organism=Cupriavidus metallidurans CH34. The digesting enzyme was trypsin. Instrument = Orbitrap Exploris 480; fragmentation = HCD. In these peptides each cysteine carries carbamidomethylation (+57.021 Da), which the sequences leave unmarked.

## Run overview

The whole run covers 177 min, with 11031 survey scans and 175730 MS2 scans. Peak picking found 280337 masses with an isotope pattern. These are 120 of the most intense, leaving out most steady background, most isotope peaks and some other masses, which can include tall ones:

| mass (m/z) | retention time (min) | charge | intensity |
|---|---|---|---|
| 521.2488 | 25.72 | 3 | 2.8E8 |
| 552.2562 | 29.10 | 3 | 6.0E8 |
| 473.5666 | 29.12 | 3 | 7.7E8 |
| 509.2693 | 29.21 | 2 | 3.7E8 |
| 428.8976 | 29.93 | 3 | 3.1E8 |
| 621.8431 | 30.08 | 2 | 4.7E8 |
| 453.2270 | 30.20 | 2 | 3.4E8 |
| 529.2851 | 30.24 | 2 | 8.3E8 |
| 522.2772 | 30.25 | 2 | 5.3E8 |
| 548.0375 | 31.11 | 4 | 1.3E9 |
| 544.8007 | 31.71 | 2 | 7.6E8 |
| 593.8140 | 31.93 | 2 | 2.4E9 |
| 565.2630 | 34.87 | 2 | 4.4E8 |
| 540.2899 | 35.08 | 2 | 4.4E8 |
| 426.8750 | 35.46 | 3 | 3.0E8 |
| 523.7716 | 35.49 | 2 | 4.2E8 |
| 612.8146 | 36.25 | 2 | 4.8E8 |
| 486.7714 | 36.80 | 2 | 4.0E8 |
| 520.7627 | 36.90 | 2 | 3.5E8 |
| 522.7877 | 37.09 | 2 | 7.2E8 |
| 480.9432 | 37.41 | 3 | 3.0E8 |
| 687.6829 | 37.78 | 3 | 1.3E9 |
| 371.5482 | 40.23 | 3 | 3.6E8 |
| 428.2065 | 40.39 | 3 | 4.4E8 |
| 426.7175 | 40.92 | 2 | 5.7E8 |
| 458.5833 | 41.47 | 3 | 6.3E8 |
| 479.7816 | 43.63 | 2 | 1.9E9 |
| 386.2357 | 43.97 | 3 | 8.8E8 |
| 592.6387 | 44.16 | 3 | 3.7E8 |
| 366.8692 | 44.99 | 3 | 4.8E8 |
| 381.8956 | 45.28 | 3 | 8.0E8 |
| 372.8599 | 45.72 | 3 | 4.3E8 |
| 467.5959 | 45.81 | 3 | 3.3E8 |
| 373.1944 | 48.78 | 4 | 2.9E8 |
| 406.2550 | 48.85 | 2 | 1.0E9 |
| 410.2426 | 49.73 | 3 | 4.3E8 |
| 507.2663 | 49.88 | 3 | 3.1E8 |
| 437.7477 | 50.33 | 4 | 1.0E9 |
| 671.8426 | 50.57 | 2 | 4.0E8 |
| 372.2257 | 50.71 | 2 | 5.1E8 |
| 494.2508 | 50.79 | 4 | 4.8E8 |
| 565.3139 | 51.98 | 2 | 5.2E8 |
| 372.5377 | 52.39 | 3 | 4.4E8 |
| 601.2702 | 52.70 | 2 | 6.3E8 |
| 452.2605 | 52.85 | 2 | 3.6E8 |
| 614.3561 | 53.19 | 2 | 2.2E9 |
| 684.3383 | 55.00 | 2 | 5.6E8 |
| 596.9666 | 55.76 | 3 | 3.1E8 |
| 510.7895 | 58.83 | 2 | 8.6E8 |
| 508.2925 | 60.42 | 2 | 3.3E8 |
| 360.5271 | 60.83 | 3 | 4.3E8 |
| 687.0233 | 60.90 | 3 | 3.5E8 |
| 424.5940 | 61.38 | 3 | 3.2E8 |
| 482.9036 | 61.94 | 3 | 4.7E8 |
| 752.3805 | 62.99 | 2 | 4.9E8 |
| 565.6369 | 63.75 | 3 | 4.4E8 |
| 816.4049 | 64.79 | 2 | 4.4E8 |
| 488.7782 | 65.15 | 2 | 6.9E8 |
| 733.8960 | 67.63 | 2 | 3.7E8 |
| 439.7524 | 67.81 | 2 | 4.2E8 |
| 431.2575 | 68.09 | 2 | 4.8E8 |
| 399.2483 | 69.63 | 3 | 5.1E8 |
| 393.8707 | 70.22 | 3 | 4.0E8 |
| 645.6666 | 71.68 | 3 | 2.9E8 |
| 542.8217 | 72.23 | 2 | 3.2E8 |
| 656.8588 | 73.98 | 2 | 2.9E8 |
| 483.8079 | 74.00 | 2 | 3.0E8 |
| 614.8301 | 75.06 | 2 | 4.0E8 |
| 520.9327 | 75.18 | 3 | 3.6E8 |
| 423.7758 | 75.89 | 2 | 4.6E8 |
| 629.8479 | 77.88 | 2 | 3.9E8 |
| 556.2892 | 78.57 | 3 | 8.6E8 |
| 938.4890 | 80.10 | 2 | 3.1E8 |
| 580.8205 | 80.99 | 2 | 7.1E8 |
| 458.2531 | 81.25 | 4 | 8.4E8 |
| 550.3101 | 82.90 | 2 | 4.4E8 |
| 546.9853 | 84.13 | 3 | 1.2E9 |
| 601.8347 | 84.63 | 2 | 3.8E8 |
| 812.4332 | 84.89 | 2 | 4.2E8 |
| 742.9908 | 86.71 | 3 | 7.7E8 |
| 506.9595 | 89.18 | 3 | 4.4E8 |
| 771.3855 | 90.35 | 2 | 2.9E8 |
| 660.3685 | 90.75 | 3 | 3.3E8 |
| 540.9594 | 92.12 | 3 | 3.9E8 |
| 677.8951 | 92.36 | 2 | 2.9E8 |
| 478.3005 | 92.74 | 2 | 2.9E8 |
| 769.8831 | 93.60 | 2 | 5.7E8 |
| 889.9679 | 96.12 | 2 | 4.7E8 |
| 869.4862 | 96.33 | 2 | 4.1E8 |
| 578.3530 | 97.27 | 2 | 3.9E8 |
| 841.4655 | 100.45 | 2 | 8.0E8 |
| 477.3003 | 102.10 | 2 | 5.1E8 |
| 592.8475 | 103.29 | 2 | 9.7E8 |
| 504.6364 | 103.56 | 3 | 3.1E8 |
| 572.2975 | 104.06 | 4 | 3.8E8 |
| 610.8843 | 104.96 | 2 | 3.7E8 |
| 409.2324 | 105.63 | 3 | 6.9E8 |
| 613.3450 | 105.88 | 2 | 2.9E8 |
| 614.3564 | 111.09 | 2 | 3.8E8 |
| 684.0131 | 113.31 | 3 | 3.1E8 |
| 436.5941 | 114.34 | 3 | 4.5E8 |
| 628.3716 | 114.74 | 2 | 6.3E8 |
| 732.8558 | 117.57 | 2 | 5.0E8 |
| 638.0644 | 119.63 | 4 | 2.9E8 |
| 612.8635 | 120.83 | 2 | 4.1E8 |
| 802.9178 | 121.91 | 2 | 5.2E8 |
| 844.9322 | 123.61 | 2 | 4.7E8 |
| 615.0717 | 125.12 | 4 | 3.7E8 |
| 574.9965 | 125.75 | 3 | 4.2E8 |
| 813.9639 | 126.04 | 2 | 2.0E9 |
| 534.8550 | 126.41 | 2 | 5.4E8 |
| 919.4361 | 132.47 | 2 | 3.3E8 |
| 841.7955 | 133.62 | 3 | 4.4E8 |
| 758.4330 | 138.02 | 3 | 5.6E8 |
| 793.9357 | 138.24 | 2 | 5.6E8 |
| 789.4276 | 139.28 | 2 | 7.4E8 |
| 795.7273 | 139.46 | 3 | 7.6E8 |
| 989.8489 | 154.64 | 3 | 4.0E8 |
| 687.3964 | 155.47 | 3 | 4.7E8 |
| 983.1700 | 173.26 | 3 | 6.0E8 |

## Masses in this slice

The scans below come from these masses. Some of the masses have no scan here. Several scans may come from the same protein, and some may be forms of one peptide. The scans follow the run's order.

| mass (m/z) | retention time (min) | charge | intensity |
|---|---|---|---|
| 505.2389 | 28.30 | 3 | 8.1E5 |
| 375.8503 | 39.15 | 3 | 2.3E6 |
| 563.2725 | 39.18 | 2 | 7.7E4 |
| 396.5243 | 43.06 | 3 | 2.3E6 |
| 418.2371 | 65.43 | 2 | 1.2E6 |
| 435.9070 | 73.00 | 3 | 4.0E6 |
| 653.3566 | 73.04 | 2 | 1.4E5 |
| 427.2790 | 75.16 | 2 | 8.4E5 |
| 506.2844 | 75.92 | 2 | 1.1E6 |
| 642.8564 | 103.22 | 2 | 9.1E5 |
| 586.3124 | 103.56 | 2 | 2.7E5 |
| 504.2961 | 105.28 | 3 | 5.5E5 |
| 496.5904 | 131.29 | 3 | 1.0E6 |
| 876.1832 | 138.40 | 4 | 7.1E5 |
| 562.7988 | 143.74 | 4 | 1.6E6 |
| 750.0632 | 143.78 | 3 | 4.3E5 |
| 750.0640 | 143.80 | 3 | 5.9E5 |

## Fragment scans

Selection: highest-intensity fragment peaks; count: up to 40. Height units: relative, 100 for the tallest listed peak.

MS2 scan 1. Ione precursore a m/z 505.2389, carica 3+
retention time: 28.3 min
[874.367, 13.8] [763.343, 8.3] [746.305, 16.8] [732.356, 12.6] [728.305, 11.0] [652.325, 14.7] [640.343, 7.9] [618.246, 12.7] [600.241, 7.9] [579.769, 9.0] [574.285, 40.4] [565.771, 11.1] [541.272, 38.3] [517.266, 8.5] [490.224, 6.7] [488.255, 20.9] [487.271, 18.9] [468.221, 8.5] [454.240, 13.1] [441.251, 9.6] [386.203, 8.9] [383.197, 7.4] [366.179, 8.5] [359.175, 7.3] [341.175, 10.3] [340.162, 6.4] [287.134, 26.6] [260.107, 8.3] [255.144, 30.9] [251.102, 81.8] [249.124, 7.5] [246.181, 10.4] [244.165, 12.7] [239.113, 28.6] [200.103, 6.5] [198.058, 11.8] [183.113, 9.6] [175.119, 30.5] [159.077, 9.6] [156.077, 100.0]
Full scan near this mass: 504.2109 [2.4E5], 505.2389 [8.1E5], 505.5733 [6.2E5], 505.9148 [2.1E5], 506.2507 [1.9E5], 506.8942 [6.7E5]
Fragment annotation:
y1: 156.08
y2: 255.14
y3: 383.20
y4: 454.24
y5: 541.27
y6: 640.34
b5: 618.25
b6: 746.31
b7: 874.37
y3-NH3: 366.18
b5-H2O: 600.24
b6-H2O: 728.31
a2: 251.10
int SA: 159.08
int AQ: 200.10
int TH: 239.11
int SAQ: 287.13
int THT: 340.16
int QVSA: 386.20
int THTQ: 468.22
Putative peptide: DYTHTQQVSAQVH
Reliability: 0.99

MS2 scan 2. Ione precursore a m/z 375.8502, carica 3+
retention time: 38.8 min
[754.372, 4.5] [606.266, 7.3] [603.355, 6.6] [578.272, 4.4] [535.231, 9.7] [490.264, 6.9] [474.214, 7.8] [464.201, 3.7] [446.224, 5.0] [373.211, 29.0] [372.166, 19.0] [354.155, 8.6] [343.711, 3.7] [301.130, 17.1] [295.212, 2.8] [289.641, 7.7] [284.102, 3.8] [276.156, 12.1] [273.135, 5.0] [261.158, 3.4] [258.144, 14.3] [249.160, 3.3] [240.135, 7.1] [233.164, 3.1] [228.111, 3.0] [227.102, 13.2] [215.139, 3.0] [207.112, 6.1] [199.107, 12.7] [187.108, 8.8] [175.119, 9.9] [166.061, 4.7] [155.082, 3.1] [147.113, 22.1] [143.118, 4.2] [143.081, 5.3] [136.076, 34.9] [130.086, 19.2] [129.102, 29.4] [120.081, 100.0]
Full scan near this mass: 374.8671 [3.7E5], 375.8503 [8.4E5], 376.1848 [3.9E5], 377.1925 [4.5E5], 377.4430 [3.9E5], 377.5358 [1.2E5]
Fragment annotation:
y1: 147.11
y2: 276.16
y3: 373.21
y3++: 187.11
y6: 754.37
y7++: 446.22
b3: 372.17
b4: 535.23
b5: 606.27
y1-H2O: 129.10
y1-NH3: 130.09
y2-H2O: 258.14
b3-H2O: 354.16
a2: 207.11
a5: 578.27
int PE-CO: 199.11
int PE: 227.10
int YH-CO: 273.14
int YH: 301.13
imm(F): 120.08
imm(Y): 136.08
Putative peptide: AYHYAFPEK
Reliability: 0.99

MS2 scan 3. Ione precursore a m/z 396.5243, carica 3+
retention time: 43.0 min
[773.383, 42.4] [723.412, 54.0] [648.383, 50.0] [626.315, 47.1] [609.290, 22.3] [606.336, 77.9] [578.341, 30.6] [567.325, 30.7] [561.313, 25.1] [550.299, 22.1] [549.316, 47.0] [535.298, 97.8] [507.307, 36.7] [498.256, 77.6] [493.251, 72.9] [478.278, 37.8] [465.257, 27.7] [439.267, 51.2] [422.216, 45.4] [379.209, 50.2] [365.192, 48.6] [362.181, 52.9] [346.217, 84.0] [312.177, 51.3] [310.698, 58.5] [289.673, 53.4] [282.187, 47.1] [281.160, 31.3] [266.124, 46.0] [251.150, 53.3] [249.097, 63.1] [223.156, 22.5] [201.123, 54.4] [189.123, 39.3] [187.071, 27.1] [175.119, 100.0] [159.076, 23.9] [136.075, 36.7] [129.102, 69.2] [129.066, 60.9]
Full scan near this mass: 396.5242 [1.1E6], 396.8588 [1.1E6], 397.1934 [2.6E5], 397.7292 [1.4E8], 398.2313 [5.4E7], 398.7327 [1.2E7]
Fragment annotation:
y1: 175.12
y2: 312.18
y3: 498.26
y4: 626.32
y5: 773.38
y4-NH3: 609.29
a2: 201.12
Putative peptide: VEGEFQWHR
Reliability: 0.99

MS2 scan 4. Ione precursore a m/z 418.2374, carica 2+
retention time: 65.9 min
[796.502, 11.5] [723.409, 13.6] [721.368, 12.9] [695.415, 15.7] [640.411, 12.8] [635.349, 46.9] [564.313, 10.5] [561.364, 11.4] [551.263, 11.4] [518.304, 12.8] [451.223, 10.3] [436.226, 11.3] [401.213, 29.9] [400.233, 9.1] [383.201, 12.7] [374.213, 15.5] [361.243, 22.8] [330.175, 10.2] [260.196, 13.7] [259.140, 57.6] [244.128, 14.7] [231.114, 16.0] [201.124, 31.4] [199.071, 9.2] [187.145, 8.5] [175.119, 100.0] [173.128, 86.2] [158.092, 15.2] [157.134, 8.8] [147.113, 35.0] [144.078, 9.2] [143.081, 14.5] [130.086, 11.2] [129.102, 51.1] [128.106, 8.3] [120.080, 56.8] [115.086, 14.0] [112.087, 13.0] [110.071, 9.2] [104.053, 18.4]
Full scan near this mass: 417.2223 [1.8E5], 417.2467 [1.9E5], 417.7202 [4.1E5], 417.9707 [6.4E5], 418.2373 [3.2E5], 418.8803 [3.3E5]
Fragment annotation:
y1: 175.12
y4: 564.31
y5: 635.35
b2: 201.12
y1-NH3: 158.09
a2: 173.13
imm(R-NH3): 112.09
imm(F): 120.08
Putative peptide: SIALFER
Reliability: 0.70
Lower-ranked matches: another sequence or form - 0.30

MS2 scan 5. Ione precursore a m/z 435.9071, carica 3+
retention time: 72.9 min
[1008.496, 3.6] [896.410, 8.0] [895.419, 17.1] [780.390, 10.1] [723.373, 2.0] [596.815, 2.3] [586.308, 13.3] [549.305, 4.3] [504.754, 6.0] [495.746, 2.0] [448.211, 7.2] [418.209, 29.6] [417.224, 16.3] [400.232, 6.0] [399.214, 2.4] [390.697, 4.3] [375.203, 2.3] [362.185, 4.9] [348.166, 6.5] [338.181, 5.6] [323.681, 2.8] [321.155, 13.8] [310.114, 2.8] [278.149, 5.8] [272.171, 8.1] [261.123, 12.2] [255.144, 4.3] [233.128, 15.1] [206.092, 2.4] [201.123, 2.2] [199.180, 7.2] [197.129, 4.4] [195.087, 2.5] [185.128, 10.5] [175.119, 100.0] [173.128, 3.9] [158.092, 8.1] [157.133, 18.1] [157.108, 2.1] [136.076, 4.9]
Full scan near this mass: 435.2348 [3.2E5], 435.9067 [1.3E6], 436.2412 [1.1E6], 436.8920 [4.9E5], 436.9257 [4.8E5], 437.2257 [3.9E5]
Fragment annotation:
y1: 175.12
y2: 272.17
y3: 400.23
y4: 586.31
y5: 723.37
y5++: 362.19
y6: 780.39
y6++: 390.70
y7: 895.42
y7++: 448.21
y8: 1008.50
y8++: 504.75
y10++: 596.82
b2: 185.13
y1-H2O: 157.11
y1-NH3: 158.09
y2-NH3: 255.14
y8-H2O++: 495.75
a2: 157.13
int GH: 195.09
int DGH: 310.11
Putative peptide: IALIDGHWQPR
Reliability: 0.99

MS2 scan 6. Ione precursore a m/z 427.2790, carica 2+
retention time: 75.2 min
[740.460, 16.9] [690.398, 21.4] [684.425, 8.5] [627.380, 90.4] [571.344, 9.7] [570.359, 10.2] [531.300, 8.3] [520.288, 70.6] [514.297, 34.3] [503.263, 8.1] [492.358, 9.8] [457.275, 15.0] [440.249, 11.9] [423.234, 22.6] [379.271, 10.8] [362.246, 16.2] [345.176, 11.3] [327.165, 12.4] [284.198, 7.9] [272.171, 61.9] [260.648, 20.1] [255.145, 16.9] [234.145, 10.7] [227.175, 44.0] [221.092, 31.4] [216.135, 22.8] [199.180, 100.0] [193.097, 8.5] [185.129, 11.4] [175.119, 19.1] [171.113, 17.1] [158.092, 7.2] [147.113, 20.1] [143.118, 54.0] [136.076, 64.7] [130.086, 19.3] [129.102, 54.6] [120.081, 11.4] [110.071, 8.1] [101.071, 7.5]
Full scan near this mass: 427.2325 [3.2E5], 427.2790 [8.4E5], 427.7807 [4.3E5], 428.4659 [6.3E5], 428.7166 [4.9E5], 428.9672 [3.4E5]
Fragment annotation:
y1: 175.12
y2: 272.17
y4: 514.30
y5: 627.38
y6: 740.46
b2: 227.18
y1-NH3: 158.09
y2-NH3: 255.15
a2: 199.18
Putative peptide: LLLIEPR
Reliability: 0.98

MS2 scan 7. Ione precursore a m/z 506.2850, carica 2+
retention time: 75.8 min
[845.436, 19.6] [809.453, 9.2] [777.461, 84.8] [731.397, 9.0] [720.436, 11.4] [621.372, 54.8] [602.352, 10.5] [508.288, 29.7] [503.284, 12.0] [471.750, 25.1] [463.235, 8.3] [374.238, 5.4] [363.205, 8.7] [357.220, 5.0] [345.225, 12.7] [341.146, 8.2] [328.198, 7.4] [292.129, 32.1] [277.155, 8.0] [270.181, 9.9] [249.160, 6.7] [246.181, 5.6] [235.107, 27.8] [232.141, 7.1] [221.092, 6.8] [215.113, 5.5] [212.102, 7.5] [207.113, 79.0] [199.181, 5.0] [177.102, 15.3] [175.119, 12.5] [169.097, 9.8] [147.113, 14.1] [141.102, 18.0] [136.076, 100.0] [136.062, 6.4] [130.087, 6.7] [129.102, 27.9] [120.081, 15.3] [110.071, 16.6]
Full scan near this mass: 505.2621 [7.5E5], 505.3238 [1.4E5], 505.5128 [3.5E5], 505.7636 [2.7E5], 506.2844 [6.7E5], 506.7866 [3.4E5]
Fragment annotation:
y1: 175.12
y2: 232.14
y3: 345.23
y4: 508.29
y5: 621.37
y6: 720.44
y7: 777.46
b2: 235.11
b3: 292.13
y2-NH3: 215.11
y3-NH3: 328.20
a2: 207.11
int YG: 221.09
int LY-CO: 249.16
int GVL: 270.18
int LY: 277.16
imm(Y): 136.08
Putative peptide: AYGVLYLGR
Reliability: 0.99

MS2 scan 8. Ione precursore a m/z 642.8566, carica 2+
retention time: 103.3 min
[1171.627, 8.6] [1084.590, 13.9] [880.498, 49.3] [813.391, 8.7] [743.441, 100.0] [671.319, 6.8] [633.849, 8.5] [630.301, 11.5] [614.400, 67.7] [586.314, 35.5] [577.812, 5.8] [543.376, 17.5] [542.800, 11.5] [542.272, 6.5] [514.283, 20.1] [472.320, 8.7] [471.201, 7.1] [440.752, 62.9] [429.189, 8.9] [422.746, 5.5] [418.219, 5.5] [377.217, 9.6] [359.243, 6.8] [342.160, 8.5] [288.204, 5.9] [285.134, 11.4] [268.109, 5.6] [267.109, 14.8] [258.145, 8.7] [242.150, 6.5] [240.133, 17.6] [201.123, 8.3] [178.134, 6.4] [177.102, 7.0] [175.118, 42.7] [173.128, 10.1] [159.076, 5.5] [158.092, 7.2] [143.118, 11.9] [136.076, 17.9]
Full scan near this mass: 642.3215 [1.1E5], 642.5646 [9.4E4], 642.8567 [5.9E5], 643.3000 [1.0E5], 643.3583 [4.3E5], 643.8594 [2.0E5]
Fragment annotation:
y1: 175.12
y2: 288.20
y3: 359.24
y4: 472.32
y6: 614.40
y7: 743.44
y8: 880.50
y8++: 440.75
y9++: 514.28
y10: 1084.59
y10++: 542.80
y11: 1171.63
y11++: 586.31
b2: 201.12
b3: 258.15
b5: 542.27
b6: 671.32
b8: 813.39
y1-NH3: 158.09
b3-H2O: 240.13
a2: 173.13
prec-H2O++: 633.85
int HE: 267.11
int FH: 285.13
int SGFH: 429.19
int GFHE: 471.20
Putative peptide: LSGFHEAALALR
Reliability: 0.99

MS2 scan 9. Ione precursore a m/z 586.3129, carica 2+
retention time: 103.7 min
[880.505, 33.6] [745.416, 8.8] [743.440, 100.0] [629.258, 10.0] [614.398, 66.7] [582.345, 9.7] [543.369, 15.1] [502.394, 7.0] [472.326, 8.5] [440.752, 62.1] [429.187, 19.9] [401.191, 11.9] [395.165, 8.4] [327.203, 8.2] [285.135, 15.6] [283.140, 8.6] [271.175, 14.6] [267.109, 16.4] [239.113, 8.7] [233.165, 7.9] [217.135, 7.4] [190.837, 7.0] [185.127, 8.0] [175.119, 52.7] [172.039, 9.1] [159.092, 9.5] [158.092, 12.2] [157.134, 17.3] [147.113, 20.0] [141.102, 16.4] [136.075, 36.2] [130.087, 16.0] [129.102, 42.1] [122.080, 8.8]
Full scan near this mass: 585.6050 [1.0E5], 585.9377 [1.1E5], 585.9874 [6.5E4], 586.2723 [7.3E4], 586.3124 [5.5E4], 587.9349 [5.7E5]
Compared with scan 8, the neutral mass is about 113.09 Da lighter. The peaks in common include that scan's y1, y4, y6, y7, y8 and y8++. Shifted by that mass: that scan's b5 to 429.19 (b4 here).
Fragment annotation:
y1: 175.12
y4: 472.33
y5: 543.37
y6: 614.40
y7: 743.44
y8: 880.51
y8++: 440.75
b4: 429.19
b6: 629.26
y1-NH3: 158.09
y2-NH3: 271.18
a4: 401.19
int AL-CO: 157.13
int AL: 185.13
int HE-CO: 239.11
int HE: 267.11
int FH: 285.14
int AALA: 327.20
Putative peptide: SGFHEAALALR
Reliability: 0.99

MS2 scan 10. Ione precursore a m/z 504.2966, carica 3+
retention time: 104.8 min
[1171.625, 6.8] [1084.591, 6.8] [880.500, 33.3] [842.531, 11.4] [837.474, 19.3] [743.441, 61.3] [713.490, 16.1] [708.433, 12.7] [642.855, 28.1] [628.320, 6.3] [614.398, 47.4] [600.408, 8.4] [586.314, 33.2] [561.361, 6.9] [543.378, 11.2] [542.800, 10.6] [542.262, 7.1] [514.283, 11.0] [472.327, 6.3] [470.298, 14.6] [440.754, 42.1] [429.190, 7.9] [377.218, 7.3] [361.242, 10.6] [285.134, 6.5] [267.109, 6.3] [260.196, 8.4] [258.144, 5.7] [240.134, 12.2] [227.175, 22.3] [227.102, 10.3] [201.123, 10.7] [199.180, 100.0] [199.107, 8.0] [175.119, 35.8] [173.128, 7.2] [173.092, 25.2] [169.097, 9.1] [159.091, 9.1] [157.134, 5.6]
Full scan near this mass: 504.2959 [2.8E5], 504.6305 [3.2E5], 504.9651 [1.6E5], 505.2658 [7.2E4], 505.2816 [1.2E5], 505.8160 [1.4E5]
Compared with scan 8, this peptide measures about 226.17 Da heavier. The peaks in common include scan 8's y7, y8, y8++, y9++, y10, y10++, y11 and y11++.
Fragment annotation:
y1: 175.12
y4: 472.33
y6: 614.40
y7: 743.44
y8: 880.50
y8++: 440.75
y9++: 514.28
y10: 1084.59
y10++: 542.80
y11: 1171.63
y11++: 586.31
y12++: 642.86
b2: 227.18
a2: 199.18
int LS-CO: 173.13
int LS: 201.12
int LSG-H2O: 240.13
int LSG: 258.14
int HE: 267.11
int FH: 285.13
int SGFH: 429.19
Putative peptide: LILSGFHEAALALR
Reliability: 0.99

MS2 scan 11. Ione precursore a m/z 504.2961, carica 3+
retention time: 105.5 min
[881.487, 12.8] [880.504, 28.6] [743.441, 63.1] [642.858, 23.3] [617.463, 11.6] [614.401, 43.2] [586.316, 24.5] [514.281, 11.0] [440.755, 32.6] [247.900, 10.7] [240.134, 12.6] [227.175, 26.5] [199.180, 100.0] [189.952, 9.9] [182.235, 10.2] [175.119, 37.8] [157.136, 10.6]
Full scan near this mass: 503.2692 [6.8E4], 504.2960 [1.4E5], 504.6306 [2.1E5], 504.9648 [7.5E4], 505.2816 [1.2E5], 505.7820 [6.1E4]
The same precursor as scan 10. The peaks in common include scan 10's b2, y1, y6, y7, y8, y8++, y11++ and y12++.
Fragment annotation:
y1: 175.12
y6: 614.40
y7: 743.44
y8: 880.50
y8++: 440.76
y11++: 586.32
y12++: 642.86
b2: 227.18
a2: 199.18
Putative peptide: LILSGFHEAALALR
Reliability: 0.99

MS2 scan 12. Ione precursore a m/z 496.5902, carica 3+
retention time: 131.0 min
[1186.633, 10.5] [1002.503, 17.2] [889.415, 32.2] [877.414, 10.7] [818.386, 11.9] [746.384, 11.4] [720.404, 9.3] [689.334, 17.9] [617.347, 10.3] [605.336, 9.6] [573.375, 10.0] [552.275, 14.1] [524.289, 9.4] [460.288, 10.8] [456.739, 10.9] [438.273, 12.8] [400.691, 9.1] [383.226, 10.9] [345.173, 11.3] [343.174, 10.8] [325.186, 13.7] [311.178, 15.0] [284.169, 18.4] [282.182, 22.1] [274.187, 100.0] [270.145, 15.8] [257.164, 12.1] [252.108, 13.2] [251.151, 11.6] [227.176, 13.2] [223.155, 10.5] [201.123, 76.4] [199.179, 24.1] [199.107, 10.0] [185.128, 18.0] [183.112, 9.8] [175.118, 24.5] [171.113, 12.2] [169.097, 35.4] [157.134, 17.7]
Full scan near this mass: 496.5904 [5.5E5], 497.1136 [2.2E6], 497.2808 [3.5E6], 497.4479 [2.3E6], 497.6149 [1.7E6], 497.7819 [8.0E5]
Fragment annotation:
y2: 284.17
y5: 617.35
y6: 746.38
y7: 877.41
a2: 201.12
Putative peptide: DLPTALMESVFHK
Reliability: 0.90

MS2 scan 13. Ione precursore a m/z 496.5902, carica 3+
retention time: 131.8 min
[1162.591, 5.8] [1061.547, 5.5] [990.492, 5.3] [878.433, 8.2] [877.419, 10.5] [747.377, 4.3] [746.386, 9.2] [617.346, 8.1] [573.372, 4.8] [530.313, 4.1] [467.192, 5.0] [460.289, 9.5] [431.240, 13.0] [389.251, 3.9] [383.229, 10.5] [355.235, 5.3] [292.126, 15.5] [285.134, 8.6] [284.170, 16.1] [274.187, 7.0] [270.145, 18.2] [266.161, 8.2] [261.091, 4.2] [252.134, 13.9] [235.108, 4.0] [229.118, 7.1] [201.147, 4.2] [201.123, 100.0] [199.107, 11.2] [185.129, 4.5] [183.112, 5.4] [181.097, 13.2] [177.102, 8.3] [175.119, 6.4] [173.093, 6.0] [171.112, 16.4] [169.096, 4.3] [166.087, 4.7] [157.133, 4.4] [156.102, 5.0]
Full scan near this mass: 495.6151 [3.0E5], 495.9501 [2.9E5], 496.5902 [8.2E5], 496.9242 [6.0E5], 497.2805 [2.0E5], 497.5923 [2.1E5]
The same precursor as scan 12. Shared peaks include scan 12's y2, y5, y6 and y7.
Fragment annotation:
y2: 284.17
y3: 431.24
y4: 530.31
y5: 617.35
y6: 746.39
y7: 877.42
y8: 990.49
y9: 1061.55
y10: 1162.59
b2: 229.12
y2-H2O: 266.16
a2: 201.12
int AL-CO: 157.13
int PT-CO: 171.11
int TA: 173.09
int PT-H2O: 181.10
int AL: 185.13
int PT: 199.11
int PTA-H2O: 252.13
int ME: 261.09
int PTA: 270.15
int FH: 285.13
int LPTA: 383.23
Putative peptide: DLPTALMESVFHK
Reliability: 0.99

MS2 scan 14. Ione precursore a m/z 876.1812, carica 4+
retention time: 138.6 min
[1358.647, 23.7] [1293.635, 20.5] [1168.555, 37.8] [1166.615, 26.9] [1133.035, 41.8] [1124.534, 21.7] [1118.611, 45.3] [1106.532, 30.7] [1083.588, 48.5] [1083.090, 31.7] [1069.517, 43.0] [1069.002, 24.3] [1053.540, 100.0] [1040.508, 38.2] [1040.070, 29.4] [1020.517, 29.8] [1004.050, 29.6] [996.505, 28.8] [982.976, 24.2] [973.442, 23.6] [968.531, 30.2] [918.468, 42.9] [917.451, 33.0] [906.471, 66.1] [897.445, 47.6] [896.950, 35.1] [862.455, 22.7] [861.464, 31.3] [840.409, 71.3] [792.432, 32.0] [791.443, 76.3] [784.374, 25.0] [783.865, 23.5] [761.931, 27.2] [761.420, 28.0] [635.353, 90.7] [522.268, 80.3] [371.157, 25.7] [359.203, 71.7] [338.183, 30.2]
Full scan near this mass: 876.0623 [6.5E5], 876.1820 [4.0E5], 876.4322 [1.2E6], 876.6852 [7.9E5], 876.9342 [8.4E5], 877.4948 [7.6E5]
Fragment annotation:
y3: 359.20
y4: 522.27
y5: 635.35
y7: 791.44
y8: 906.47
y9: 1053.54
y10: 1166.62
b8: 973.44
b12: 1358.65
b14++: 783.87
b15++: 840.41
b16++: 896.95
b18++: 982.98
b19++: 1040.51
b20++: 1069.00
b21++: 1133.04
b22++: 1168.56
b21-NH3++: 1124.53
b16++ M+1: 897.45
Putative peptide: DYTHTQQVSAQVHAILGDDGQALFDGVLYPSR
Reliability: 0.99

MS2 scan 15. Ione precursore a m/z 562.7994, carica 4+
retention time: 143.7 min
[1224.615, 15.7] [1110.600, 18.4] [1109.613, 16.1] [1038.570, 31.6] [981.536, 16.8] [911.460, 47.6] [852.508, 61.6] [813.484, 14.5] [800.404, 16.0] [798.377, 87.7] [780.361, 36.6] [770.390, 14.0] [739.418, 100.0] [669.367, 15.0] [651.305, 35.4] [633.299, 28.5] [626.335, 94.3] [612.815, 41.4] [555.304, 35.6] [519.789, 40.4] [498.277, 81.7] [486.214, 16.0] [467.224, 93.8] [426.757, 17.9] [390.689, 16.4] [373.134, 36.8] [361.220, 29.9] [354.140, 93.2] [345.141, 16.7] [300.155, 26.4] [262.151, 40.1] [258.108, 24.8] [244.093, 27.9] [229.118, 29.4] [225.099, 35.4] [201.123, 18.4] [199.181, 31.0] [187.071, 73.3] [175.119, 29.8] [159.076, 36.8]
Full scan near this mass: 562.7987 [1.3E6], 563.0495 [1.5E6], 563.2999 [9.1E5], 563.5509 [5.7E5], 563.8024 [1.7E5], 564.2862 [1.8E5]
Fragment annotation:
y1: 175.12
y2: 262.15
y3: 361.22
y4: 498.28
y5: 626.34
y6: 739.42
y7: 852.51
y7++: 426.76
y8: 981.54
y9: 1038.57
y9++: 519.79
y10: 1109.61
y10++: 555.30
y11: 1224.62
y11++: 612.82
y12++: 669.37
b2: 225.10
b3: 354.14
b4: 467.22
b6: 651.31
b7: 798.38
b8: 911.46
b6-H2O: 633.30
b7-H2O: 780.36
b7-H2O++: 390.69
int DA-CO: 159.08
int DA: 187.07
int ID-CO: 201.12
int ID: 229.12
int DAG: 244.09
int AGE: 258.11
int IDA: 300.16
int DAGE: 373.13
Putative peptide: SHELPSFLIDAGELLQHVSR
Reliability: 0.99

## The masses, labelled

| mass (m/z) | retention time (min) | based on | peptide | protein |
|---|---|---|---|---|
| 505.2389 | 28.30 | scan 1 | DYTHTQQVSAQVH | RES domain-containing protein (Q1LKT7) |
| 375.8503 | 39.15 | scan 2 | AYHYAFPEK | Rmet_1063 |
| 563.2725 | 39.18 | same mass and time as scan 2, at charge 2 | AYHYAFPEK | Rmet_1063 |
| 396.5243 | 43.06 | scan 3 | VEGEFQWHR | Mannose-6-phosphate isomerase (With a Cupin 2, conserved barrel) (Q1LE26) |
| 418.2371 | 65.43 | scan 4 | SIALFER (uncertain) | RES domain-containing protein (Q1LKT7), if the peptide is right |
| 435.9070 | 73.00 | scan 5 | IALIDGHWQPR | Mannose-6-phosphate isomerase (With a Cupin 2, conserved barrel) (Q1LE26) |
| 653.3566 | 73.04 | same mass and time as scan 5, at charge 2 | IALIDGHWQPR | Mannose-6-phosphate isomerase (With a Cupin 2, conserved barrel) (Q1LE26) |
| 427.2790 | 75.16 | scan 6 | LLLIEPR | Mannose-6-phosphate isomerase (With a Cupin 2, conserved barrel) (Q1LE26) |
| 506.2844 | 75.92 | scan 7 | AYGVLYLGR | RES domain-containing protein (Q1LKT7) |
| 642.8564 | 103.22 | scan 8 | LSGFHEAALALR | Rmet_1063 |
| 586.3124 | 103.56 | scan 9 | SGFHEAALALR | Rmet_1063 |
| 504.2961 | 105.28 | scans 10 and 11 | LILSGFHEAALALR | Rmet_1063 |
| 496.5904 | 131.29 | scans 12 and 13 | DLPTALMESVFHK | RES domain-containing protein (Q1LKT7) |
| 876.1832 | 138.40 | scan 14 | DYTHTQQVSAQVHAILGDDGQALFDGVLYPSR | RES domain-containing protein (Q1LKT7) |
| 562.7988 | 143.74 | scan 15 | SHELPSFLIDAGELLQHVSR | RES domain-containing protein (Q1LKT7) |
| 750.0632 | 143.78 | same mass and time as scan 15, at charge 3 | SHELPSFLIDAGELLQHVSR | RES domain-containing protein (Q1LKT7) |
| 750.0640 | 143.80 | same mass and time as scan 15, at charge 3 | SHELPSFLIDAGELLQHVSR | RES domain-containing protein (Q1LKT7) |

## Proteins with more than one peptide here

- Scans 1, 7, 12, 13, 14 and 15: 5 peptides of RES domain-containing protein (Rmet_2362, Q1LKT7). These scans cover residues 2-21, 45-66 and 122-153 of its 210 residues. Scan 4 may belong here too.
- Scans 2, 8, 9, 10 and 11: 4 peptides of Ferredoxin--NADP reductase 1 (Rmet_1063, Q1LPH7). These scans cover residues 310-323 and 325-333 of its 353 residues.
- Scans 3, 5 and 6: 3 peptides of Mannose-6-phosphate isomerase (With a Cupin 2, conserved barrel) (Rmet_4738, Q1LE26). These scans cover residues 26-36, 51-59 and 114-120 of its 141 residues.